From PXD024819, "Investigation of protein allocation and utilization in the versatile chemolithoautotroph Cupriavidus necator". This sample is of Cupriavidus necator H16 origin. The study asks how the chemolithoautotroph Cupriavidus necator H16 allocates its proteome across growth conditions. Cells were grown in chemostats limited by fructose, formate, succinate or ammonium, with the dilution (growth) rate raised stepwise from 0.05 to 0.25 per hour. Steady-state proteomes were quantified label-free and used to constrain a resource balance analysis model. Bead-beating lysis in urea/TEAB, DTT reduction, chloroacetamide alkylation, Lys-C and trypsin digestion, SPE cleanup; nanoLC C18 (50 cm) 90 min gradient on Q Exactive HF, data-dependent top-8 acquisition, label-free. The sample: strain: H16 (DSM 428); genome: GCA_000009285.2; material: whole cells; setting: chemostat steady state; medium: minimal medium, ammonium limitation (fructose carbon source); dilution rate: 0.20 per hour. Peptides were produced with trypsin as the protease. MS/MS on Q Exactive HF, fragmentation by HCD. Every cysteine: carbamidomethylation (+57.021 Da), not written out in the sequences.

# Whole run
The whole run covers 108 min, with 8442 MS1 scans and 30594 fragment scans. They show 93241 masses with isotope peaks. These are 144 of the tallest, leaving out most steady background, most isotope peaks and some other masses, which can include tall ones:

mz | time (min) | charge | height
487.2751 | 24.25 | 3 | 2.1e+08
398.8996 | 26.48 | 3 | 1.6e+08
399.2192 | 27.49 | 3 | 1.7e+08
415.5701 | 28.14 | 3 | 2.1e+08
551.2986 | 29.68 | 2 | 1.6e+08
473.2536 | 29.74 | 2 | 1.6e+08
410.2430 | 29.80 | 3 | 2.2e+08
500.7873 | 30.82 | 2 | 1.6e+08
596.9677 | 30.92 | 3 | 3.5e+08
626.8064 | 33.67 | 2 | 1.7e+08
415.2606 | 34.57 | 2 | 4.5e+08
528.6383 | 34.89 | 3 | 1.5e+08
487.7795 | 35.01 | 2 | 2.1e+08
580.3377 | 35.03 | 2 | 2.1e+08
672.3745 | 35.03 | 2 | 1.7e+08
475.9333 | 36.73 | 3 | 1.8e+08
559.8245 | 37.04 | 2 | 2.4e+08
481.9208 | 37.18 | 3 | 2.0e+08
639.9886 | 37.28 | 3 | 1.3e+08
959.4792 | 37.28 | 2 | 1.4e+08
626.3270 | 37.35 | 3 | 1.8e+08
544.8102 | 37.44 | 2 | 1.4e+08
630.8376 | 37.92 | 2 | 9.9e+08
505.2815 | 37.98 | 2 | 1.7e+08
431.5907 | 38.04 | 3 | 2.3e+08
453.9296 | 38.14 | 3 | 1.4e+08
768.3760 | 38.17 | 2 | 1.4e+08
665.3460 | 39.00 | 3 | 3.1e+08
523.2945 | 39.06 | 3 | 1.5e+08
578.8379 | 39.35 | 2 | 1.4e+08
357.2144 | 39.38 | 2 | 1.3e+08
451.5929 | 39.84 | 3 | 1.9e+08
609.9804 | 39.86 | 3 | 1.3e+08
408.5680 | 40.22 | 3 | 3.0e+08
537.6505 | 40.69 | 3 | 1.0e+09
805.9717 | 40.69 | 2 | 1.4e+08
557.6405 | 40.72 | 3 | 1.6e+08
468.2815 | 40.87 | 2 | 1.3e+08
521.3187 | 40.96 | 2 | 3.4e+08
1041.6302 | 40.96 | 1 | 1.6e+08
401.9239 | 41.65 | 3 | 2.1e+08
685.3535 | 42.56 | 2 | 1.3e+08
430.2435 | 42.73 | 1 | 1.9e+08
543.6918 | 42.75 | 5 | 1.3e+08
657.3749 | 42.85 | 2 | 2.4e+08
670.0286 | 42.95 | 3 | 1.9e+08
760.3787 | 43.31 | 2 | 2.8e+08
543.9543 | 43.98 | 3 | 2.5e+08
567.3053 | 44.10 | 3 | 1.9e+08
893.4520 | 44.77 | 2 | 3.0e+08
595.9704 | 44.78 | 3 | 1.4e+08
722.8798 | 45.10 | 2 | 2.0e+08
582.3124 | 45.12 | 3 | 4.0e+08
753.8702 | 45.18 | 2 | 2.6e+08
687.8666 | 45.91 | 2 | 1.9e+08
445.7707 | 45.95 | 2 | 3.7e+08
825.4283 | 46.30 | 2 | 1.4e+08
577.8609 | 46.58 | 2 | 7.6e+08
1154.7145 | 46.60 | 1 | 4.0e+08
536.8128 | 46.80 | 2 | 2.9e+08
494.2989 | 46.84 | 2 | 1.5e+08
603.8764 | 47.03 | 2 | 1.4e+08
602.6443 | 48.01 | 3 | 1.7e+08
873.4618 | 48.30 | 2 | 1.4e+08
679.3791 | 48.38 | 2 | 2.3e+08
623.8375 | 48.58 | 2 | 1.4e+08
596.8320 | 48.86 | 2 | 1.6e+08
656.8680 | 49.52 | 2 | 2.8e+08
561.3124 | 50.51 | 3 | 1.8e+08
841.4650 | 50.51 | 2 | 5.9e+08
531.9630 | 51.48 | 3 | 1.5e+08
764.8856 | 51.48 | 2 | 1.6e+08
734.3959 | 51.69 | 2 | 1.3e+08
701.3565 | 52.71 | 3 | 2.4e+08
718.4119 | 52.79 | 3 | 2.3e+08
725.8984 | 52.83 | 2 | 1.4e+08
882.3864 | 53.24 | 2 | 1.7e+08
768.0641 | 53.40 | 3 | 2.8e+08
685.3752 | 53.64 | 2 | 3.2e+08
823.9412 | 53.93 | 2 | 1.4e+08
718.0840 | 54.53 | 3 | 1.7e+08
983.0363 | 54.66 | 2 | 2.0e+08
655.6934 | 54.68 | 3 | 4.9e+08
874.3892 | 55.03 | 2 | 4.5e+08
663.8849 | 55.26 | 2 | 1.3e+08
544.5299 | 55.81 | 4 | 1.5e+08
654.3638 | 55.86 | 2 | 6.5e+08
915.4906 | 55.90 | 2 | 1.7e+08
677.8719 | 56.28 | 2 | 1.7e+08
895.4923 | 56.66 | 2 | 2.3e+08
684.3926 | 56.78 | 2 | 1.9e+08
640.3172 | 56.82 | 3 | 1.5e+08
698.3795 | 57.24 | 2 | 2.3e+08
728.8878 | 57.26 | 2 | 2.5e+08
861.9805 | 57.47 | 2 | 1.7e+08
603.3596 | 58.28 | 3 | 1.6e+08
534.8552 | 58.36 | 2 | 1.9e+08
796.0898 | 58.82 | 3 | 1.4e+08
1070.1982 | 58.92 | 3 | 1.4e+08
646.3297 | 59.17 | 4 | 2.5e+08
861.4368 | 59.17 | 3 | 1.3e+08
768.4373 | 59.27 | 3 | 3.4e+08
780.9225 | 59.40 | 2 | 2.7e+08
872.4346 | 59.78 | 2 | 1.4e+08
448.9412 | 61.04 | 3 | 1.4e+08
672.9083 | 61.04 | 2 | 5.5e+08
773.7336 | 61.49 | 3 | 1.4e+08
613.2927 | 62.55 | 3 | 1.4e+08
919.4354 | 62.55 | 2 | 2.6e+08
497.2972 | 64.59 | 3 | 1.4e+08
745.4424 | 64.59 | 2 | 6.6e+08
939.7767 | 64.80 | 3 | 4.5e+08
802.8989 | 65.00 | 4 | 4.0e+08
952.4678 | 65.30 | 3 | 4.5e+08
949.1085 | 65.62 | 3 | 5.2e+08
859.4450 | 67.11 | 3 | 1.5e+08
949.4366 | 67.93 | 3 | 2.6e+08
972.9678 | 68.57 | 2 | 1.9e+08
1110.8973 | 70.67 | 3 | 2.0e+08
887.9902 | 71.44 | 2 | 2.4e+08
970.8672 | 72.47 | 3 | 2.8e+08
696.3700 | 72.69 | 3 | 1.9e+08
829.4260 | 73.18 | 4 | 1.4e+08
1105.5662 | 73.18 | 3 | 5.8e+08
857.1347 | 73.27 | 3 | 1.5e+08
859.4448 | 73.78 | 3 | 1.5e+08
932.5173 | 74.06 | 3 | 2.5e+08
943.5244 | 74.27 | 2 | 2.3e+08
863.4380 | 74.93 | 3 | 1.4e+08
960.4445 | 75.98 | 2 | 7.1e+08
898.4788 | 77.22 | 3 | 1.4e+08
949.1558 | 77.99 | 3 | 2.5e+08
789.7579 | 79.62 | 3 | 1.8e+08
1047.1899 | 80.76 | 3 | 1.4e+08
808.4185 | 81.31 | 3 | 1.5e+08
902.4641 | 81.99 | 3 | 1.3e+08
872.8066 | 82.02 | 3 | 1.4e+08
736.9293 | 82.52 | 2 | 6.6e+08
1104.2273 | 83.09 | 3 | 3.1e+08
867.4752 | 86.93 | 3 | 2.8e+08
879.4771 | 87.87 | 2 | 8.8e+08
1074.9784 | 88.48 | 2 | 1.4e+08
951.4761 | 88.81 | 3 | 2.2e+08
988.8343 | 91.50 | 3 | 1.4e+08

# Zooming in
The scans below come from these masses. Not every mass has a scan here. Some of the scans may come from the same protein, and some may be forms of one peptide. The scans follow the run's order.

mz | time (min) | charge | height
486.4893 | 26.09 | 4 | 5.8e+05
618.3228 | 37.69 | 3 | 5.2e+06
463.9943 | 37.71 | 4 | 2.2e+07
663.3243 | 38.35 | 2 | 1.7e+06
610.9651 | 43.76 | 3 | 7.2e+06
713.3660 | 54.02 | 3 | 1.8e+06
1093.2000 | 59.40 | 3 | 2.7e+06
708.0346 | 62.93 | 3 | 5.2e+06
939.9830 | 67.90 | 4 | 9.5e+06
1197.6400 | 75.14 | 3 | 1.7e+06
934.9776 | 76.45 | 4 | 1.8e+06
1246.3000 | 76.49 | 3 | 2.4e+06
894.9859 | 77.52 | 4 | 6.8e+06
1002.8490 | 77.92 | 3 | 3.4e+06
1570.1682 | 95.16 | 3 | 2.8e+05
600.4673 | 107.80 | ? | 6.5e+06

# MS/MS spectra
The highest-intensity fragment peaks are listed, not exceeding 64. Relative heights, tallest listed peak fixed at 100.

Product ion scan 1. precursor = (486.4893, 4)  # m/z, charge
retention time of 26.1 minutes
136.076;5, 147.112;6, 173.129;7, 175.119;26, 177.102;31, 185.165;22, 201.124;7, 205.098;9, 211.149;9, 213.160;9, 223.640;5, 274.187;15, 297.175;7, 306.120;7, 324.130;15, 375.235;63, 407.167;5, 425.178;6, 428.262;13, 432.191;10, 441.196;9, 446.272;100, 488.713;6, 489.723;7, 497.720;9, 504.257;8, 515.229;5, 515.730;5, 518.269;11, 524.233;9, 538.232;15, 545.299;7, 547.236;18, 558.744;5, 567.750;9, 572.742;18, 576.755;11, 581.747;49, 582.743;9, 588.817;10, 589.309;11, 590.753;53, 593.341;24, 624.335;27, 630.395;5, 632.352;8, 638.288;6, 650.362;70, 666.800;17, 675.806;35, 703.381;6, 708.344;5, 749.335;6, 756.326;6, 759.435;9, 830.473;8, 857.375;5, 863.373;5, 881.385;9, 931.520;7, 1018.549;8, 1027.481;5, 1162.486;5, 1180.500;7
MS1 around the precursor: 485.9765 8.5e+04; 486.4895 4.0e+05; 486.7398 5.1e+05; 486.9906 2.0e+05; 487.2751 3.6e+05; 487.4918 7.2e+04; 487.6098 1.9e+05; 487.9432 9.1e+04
Marked peaks: y4 446.272, y6 650.362, y3 375.235, b11 2+ 590.753, b11-H2O 2+ 581.747, b13 2+ 675.806, int. GF-CO 177.102, y1 175.119, y5 593.341, b10 2+ 547.236, b13-H2O 2+ 666.800, y2 274.187, b10-H2O 2+ 538.232, b3 324.130, y4-H2O 428.262, int. GF 205.098, y6-H2O 632.352, int. SI 201.124, int. SI-CO 173.129, y5 2+ 297.175, b11 1180.500, b14 2+ 749.335, b4 425.178, b12-H2O 2+ 638.288, b4-H2O 407.167, y4 2+ 223.640, b11-H2O 1162.486
Best hit: EGHTGERDPNSIGFATVR
Match confidence: secure
Other contenders: none close
Source protein: 4-hydroxy-tetrahydrodipicolinate reductase (dapB, Q0K705) (or a close relative)
Probable second peptide in the scan: VLASASTAEVEVRK [z=3] - y1 147.112, b2 213.160, y5 630.395, y6 759.435, y7 830.473, y8 931.520, y9 1018.549

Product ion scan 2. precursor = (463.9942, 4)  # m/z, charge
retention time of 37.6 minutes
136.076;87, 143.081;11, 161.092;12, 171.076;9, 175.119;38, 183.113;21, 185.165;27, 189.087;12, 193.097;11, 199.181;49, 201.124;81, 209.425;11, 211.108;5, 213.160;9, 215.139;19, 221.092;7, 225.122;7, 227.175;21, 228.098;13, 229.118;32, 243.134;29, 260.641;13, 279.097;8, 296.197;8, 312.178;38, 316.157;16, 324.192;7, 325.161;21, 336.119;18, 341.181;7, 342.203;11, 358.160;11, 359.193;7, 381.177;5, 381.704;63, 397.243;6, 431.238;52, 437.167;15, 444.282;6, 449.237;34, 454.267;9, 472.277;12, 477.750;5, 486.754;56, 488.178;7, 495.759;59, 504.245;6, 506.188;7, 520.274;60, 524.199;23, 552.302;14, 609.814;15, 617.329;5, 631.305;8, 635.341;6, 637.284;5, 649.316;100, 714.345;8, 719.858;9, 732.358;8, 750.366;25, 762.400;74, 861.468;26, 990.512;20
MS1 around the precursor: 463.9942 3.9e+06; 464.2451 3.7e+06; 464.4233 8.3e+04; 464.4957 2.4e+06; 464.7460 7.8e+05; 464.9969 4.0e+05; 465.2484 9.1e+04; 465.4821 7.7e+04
Marked peaks: y5 649.316, Imm-Y 136.076, int. LS 201.124, y6 762.400, y6 2+ 381.704, y4 520.274, y8 2+ 495.759, y8-H2O 2+ 486.754, y7 2+ 431.238, a2 199.181, y2 312.178, y1 175.119, y3 449.237, int. DI 229.118, int. IE 243.134, int. VI-CO 185.165, y7 861.468, b7 750.366, y5 2+ 325.161, b2 227.175, int. LS-H2O 183.113, y8 990.512, int. IE-CO 215.139, int. GYD 336.119, y5-H2O 2+ 316.157, int. TGYD 437.167, y10 2+ 609.814, y9 2+ 552.302, y4 2+ 260.641, int. ST-CO 161.092, int. ST 189.087, b5 472.277, int. IEV 342.203, int. DIE 358.160, int. GY-CO 193.097, int. VI 213.160, y12 2+ 719.858, int. ST-H2O 171.076, b5-H2O 454.267, int. YD 279.097, y5-H2O 631.305, b3-H2O 296.197, b7-H2O 732.358, int. GY 221.092, y3 2+ 225.122, int. IEV-H2O 324.192, int. LSTG 359.193, b6 635.341, a5 444.282, b4-H2O 397.243, b6-H2O 617.329
Best hit: LLSTGYDIEVIEAHHR
Match confidence: secure
Other contenders: none close
Source protein: 4-hydroxy-tetrahydrodipicolinate reductase (dapB, Q0K705)

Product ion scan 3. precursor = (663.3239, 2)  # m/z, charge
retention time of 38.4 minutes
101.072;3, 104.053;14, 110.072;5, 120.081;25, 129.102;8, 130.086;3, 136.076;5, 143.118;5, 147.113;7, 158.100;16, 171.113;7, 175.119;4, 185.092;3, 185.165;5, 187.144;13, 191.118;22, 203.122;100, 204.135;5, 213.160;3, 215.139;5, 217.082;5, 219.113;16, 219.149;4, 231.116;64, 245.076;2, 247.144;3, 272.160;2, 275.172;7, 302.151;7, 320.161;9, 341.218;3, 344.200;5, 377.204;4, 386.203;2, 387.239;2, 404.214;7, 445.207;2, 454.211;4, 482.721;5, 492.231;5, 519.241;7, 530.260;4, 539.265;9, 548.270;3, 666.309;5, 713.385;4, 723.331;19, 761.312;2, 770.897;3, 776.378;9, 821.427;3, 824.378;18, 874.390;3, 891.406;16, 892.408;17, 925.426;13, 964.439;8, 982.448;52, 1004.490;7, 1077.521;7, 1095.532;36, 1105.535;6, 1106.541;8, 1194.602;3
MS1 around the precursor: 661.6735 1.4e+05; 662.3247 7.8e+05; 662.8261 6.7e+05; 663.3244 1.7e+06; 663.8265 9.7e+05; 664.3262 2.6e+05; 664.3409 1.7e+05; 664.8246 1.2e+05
Marked peaks: a2 203.122, b2 231.116, y10 982.448, y11 1095.532, Imm-F 120.081, y7 723.331, y8 824.378, Imm-M 104.053, y9 925.426, y11-H2O 2+ 539.265, y1-H2O 129.102, y10-H2O 964.439, y3 275.172, int. IG 171.113, y1 147.113, y4 404.214, y5 519.241, y11-H2O 1077.521, int. DE-CO 217.082, int. VI-CO 185.165, y6 666.309, y10-H2O 2+ 482.721, int. IG-CO 143.118, b3 344.200, y2 204.135, y9-H2O 2+ 454.211, y1-NH3 130.086, y11 2+ 548.270, int. VI 213.160, y12 1194.602, int. IGT 272.160, y4-H2O 386.203, int. DE 245.076
Best hit: MVIGTTGFDEAGK
Match confidence: secure
Other contenders: none close
Source protein: 4-hydroxy-tetrahydrodipicolinate reductase (dapB, Q0K705)

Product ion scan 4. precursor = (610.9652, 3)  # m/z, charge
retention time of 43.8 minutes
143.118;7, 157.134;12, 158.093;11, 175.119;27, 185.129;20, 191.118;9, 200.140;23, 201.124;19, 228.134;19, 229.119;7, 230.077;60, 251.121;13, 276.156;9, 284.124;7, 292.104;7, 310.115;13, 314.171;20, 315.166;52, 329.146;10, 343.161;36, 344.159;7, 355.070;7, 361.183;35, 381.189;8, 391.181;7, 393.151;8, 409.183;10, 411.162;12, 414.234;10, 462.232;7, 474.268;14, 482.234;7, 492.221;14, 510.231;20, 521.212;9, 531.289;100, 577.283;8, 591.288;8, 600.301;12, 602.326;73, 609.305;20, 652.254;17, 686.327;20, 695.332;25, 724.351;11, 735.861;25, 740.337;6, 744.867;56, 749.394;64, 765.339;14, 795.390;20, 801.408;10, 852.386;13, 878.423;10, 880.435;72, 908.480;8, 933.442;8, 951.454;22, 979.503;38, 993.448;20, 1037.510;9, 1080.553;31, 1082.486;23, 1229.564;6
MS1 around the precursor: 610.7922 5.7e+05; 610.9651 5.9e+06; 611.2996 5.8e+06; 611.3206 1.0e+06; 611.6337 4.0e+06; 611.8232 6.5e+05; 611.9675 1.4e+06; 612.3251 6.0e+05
Marked peaks: y5 531.289, y6 602.326, y8 880.435, y7 749.394, b3 230.077, y14 2+ 744.867, a4 315.166, y9 979.503, b4 343.161, y3 361.183, y10 1080.553, y1 175.119, b15 2+ 735.861, y13 2+ 695.332, b11 1082.486, b10 951.454, y13-H2O 2+ 686.327, y11 2+ 609.305, int. GIG 228.134, int. TV 201.124, y4 474.268, int. GDH 310.115, b9 852.386, y11-H2O 2+ 600.301, int. GDHT 411.162, y1-NH3 158.093, y15 2+ 801.408, int. VGDH 409.183, y17-H2O 2+ 878.423, b10-H2O 933.442, int. DI 229.119, y3-NH3 344.159, b12 1229.564
Best hit: GGDIVGDHTVMFAGIGER
Match confidence: secure
Other contenders: none close
Source protein: 4-hydroxy-tetrahydrodipicolinate reductase (dapB, Q0K705)

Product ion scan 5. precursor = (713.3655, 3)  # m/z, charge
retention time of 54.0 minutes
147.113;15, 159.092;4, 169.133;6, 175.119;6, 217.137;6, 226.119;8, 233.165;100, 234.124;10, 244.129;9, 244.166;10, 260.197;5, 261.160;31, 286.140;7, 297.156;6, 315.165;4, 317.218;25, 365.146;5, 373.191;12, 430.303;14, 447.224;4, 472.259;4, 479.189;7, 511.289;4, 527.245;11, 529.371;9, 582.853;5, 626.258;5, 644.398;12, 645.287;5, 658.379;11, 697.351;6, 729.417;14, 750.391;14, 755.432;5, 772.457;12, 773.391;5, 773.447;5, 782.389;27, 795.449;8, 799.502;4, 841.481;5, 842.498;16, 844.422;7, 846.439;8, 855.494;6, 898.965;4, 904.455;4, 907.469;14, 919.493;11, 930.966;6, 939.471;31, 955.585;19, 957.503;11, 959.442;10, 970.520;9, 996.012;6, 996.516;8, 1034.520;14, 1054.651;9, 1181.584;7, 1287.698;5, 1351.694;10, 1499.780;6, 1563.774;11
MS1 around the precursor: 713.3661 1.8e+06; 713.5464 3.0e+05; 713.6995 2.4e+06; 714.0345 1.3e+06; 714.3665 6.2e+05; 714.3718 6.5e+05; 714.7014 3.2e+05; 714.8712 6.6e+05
Marked peaks: a2 233.165, y17 2+ 939.471, b2 261.160, y14 2+ 782.389, y3 317.218, y1 147.113, y9 1034.520, y14-CH4SO 2+ 750.391, y17-CH4SO 2+ 907.469, y4 430.303, y6 644.398, y7 772.457, b9 957.503, y8 919.493, y14 1563.774, y12 1351.694, y9-CH4SO 970.520, y5 529.371, int. DK 244.129, y15 2+ 846.439, y18 2+ isotope 996.516, y10 1181.584, b8 844.422, int. N[+0.9840]GL 286.140, y8-CH4SO 855.494, y18 2+ 996.012, y14-CH4SO 1499.780, y7-NH3 755.432, y14-H2O 2+ 773.391, y12-CH4SO 1287.698, int. PN[+0.9840]GLFD 645.287, y2 260.197, b4 447.224, int. ADK 315.165
Best hit: FLADKPN[+0.9840]GLFDM[+15.9949]QDVLGLK
Match confidence: probable
Other contenders: none close
Source protein: 4-hydroxy-tetrahydrodipicolinate reductase (dapB, Q0K705)

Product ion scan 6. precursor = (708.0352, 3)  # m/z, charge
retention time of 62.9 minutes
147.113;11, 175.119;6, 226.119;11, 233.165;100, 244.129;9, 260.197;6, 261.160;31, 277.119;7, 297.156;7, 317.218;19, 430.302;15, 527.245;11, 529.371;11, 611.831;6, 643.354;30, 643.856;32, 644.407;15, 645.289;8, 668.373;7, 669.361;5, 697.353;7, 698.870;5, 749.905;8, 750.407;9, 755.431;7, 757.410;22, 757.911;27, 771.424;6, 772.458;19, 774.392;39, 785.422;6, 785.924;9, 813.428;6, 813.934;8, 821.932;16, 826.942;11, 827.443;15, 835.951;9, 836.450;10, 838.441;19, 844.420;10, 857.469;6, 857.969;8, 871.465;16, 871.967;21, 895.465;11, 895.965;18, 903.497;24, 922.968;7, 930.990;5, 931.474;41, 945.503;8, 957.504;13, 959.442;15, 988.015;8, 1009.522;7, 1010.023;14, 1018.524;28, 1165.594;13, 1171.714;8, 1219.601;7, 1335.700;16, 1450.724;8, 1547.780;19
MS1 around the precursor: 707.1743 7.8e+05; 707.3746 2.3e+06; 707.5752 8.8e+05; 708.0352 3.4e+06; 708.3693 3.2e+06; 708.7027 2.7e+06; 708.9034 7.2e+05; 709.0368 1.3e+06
Compared with scan 5, the neutral mass is about 15.99 Da lighter. The peaks in common include scan 5's b8, b9, y1, y2, y3, y4, y5 and y7. Shifted by that mass: that scan's y8 to 903.497, y9 to 1018.524, y10 to 1165.594, y12 to 1335.700, y14 to 1547.780.
Marked peaks: a2 233.165, y17 2+ 931.474, y14 2+ 774.392, b2 261.160, y9 1018.524, y8 903.497, y7 772.458, y14 1547.780, y15 2+ 838.441, y3 317.218, y12 1335.700, y4 430.302, y10 1165.594, b9 957.504, y5 529.371, y1 147.113, b8 844.420, int. DK 244.129, y13 1450.724, int. PN[+0.9840]GLFD 645.289, y18 2+ 988.015, y7-NH3 755.431, y17-NH3 2+ 922.968, b11 1219.601, y2 260.197
Best hit: FLADKPN[+0.9840]GLFDMQDVLGLK
Match confidence: secure
Other contenders: none close
Source protein: 4-hydroxy-tetrahydrodipicolinate reductase (dapB, Q0K705)

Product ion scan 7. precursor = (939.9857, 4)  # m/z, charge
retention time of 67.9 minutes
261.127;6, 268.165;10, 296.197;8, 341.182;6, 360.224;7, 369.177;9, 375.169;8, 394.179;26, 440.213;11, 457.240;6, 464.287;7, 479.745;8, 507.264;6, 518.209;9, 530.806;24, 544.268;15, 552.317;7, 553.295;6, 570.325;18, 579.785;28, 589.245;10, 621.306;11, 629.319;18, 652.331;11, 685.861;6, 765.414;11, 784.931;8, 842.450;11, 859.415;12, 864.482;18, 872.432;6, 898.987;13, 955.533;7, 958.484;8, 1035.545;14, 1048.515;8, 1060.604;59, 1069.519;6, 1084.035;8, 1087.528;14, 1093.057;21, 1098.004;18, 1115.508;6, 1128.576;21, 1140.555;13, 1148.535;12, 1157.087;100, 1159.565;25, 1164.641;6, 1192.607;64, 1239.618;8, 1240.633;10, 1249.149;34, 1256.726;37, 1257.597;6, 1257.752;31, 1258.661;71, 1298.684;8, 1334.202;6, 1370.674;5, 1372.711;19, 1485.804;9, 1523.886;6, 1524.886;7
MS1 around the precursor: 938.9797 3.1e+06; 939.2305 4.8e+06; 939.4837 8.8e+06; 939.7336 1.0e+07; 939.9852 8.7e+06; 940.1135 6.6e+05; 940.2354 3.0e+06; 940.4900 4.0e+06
Marked peaks: y22 2+ 1157.087, y23 2+ 1192.607, y24 2+ 1249.149, y21 2+ 1128.576, y20 2+ 1093.057, b6 570.325, y19 2+ 1035.545, b11 1087.528, y17 2+ 898.987, b12-H2O 1140.555, b9 859.415, y16 2+ 842.450, b5-NH3 440.213, y24-NH3 2+ 1240.633, b4-NH3 369.177, y15 2+ 784.931, b13-H2O 1239.618, y25 2+ 1298.684, b10 958.484, y18 2+ 955.533, y4 360.224, b6-H2O 552.317, y12 1164.641, b6-NH3 553.295, b5 457.240, b11-H2O 1069.519, y26 2+ 1334.202
Best hit: QTGVAISSDVEAVLAGADCLIDFTRPEGTLAHVAAAK isolated at M+3
Match confidence: secure
Other contenders: none close
Source protein: 4-hydroxy-tetrahydrodipicolinate reductase (dapB, Q0K705)

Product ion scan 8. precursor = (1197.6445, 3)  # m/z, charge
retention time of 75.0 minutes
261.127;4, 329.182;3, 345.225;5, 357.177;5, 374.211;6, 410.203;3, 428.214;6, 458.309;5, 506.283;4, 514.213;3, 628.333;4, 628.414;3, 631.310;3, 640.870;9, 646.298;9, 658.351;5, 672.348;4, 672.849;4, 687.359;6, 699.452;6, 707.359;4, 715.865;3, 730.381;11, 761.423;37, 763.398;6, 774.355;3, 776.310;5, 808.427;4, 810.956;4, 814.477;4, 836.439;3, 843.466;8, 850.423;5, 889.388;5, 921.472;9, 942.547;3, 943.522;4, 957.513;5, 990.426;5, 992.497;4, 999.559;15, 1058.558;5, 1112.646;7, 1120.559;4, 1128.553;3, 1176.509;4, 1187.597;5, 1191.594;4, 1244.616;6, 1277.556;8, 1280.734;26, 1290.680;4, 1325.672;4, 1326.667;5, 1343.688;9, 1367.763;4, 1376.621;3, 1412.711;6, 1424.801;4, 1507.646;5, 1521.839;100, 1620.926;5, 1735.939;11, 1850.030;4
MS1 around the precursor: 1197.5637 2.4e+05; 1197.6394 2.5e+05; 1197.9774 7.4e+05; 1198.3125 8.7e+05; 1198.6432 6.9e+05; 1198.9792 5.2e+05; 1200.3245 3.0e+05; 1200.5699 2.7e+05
Marked peaks: y16 1521.839, y16 2+ 761.423, y13 1280.734, y10 999.559, b6 730.381, y18 1735.939, y13 2+ 640.870, b12 1343.688, b7 843.466, y11 1112.646, y7 699.452, b3 374.211, b13-H2O 1412.711, b11 1244.616, b9 1058.558, int. EQV 357.177, b8 957.513, y3 345.225, b10 1187.597, b12-NH3 1326.667, y4 458.309, y14 1367.763, b2 261.127, y8 814.477, b12-H2O 1325.672, y17 2+ 810.956, int. PGSPA 410.203, b5 631.310, int. LNT 329.182, y6 628.414
Best hit: M[+15.9949]LIEQVLNTEGVSLAGALDVPGSPALGQDAGLLLGR
Match confidence: secure
Other contenders: none close
Source protein: 4-hydroxy-tetrahydrodipicolinate reductase (dapB, Q0K705)

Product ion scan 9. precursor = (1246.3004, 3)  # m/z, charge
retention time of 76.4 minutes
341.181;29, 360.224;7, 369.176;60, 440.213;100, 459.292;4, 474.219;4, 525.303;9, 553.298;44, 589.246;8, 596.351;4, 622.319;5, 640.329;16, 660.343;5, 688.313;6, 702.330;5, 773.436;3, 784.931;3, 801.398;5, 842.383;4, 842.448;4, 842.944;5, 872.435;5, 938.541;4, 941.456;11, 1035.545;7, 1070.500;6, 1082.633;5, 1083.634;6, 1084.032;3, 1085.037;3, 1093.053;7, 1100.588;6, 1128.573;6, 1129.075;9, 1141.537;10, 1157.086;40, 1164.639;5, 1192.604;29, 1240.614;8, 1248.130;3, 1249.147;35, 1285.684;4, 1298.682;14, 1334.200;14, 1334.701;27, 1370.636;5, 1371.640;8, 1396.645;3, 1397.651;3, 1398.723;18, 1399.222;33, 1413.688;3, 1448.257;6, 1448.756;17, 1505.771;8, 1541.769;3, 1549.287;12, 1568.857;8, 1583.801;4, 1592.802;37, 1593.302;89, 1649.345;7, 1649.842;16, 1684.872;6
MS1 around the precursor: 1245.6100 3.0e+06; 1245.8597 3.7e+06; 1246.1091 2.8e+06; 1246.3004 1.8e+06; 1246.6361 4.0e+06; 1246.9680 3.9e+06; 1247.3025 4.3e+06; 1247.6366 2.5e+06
Marked peaks: b5 440.213, y31 2+ isotope 1593.302, b4 369.176, b6 553.298, y22 2+ 1157.086, y31 2+ 1592.802, y24 2+ 1249.147, y27 2+ isotope 1399.222, y23 2+ 1192.604, a4 341.181, y26 2+ isotope 1334.701, y27 2+ 1398.723, y28 2+ isotope 1448.756, y32 2+ isotope 1649.842, b7 640.329, y25 2+ 1298.682, y26 2+ 1334.200, y30 2+ 1549.287, b10 941.456, b12 1141.537, a6 525.303, y21 2+ isotope 1129.075, b13 1240.614, y29 2+ 1505.771, y15 1568.857, y19 2+ 1035.545, y4 360.224, y20 2+ 1093.053, y32 2+ 1649.345, b11 1070.500, y28 2+ 1448.257, y33 2+ 1684.872, y21 2+ 1128.573, y16 2+ isotope 842.944, y12 1164.639, b7-H2O 622.319, y5 459.292, y10 938.541, y16 2+ 842.448, b9 842.383, y6 596.351, y31-H2O 2+ 1583.801, y15 2+ 784.931
Best hit: [-17.0265]-QTGVAISSDVEAVLAGADCLIDFTRPEGTLAHVAAAK
Match confidence: secure
Other contenders: none close
Source protein: 4-hydroxy-tetrahydrodipicolinate reductase (dapB, Q0K705)

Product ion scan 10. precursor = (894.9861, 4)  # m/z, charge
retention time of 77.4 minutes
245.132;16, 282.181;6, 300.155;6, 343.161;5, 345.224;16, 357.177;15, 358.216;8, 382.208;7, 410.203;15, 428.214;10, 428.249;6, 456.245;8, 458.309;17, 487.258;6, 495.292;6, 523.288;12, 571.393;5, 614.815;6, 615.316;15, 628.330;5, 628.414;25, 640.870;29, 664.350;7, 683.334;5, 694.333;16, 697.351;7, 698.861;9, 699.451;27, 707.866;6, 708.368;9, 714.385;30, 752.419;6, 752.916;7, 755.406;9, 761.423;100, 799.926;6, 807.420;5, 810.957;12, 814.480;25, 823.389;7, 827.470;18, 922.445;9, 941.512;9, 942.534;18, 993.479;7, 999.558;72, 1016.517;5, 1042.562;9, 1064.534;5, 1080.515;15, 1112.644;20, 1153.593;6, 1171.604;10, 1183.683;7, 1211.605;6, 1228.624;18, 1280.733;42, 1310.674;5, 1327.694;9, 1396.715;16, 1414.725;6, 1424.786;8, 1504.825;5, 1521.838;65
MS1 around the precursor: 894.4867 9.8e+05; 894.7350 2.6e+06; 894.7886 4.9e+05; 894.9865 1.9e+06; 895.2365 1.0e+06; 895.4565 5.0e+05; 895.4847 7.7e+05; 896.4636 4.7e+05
Marked peaks: y16 2+ 761.423, y10 999.558, y16 1521.838, y13 1280.733, b6 714.385, y13 2+ 640.870, y7 699.451, y6 628.414, y8 814.480, y11 1112.644, b11 1228.624, b7 827.470, y9 942.534, y4 458.309, b2 245.132, b13-H2O 1396.715, y3 345.224, int. EQV 357.177, b5 615.316, int. PGSPA 410.203, int. PGSPAL 523.288, y17 2+ 810.957, b10 1171.604, b8 941.512, b9 1042.562, b12 1327.694, b3 358.216, y15 1424.786, y16-NH3 2+ 752.916, y12 1183.683, b4 487.258, b13 1414.725, b11-NH3 1211.605, b10-H2O 1153.593, y16-H2O 2+ 752.419, int. ALD 300.155, int. PAL 282.181, int. VLNT 428.249, y5 571.393, b12-NH3 1310.674, y16-NH3 1504.825
Best hit: MLIEQVLNTEGVSLAGALDVPGSPALGQDAGLLLGR isolated at M+2
Match confidence: secure
Other contenders: none close
Source protein: 4-hydroxy-tetrahydrodipicolinate reductase (dapB, Q0K705)

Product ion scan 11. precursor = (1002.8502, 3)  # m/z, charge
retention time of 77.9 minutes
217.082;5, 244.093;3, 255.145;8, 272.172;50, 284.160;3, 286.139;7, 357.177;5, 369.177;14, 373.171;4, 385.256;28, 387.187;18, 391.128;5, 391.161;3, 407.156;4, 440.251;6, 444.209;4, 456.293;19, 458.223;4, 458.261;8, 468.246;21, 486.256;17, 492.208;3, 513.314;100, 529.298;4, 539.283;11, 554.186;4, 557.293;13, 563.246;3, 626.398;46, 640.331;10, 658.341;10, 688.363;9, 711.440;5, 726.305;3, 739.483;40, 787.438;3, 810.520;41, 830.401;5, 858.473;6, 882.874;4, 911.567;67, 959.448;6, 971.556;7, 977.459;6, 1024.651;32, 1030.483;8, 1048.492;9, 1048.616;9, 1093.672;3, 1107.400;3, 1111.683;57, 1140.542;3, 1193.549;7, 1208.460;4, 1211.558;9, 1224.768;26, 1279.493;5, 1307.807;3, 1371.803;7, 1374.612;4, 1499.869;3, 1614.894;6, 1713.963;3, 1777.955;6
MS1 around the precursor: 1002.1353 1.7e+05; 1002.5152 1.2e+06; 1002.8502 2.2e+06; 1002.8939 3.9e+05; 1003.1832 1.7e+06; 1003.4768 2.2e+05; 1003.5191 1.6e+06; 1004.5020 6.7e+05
Marked peaks: none
Best hit: no confident match

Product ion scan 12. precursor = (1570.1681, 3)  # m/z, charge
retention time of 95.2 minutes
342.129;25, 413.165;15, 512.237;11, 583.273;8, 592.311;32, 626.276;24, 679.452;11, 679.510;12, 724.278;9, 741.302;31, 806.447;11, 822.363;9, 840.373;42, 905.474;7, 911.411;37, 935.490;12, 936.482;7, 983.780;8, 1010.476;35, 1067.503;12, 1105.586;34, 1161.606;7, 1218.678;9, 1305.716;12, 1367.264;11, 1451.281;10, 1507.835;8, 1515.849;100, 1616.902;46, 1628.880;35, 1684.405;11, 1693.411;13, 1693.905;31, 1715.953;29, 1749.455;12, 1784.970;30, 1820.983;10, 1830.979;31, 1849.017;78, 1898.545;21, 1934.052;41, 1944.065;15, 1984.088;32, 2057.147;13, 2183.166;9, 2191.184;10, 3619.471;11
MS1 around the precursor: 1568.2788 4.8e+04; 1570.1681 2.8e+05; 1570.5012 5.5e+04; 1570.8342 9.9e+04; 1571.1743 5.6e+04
Marked peaks: none
Best hit: no peptide assigned

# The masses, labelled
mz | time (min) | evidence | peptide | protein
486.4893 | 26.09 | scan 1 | EGHTGERDPNSIGFATVR | dapB (or a close relative)
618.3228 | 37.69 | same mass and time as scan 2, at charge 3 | LLSTGYDIEVIEAHHR | dapB
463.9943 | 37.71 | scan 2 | LLSTGYDIEVIEAHHR | dapB
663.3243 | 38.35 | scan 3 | MVIGTTGFDEAGK | dapB
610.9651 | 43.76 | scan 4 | GGDIVGDHTVMFAGIGER | dapB
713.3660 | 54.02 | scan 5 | FLADKPN[+0.9840]GLFDM[+15.9949]QDVLGLK | dapB
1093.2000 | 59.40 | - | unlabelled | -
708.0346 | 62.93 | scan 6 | FLADKPN[+0.9840]GLFDMQDVLGLK | dapB
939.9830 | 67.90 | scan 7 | QTGVAISSDVEAVLAGADCLIDFTRPEGTLAHVAAAK isolated at M+3 | dapB
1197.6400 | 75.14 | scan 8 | M[+15.9949]LIEQVLNTEGVSLAGALDVPGSPALGQDAGLLLGR | dapB
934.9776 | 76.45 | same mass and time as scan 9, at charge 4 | [-17.0265]-QTGVAISSDVEAVLAGADCLIDFTRPEGTLAHVAAAK | dapB
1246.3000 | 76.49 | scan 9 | [-17.0265]-QTGVAISSDVEAVLAGADCLIDFTRPEGTLAHVAAAK | dapB
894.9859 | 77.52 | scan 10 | MLIEQVLNTEGVSLAGALDVPGSPALGQDAGLLLGR isolated at M+2 | dapB
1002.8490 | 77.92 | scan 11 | unlabelled | -
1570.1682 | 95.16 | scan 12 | unlabelled | -
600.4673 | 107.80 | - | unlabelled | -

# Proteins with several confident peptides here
- Scans 1, 2, 3, 4, 5, 6, 7, 8, 9 and 10: 7 peptides of 4-hydroxy-tetrahydrodipicolinate reductase (dapB, Q0K705). These scans cover residues 15-87, 93-105, 140-155, 189-224 and 247-265 of its 265 residues. 1 of the peptides could also come from a close relative.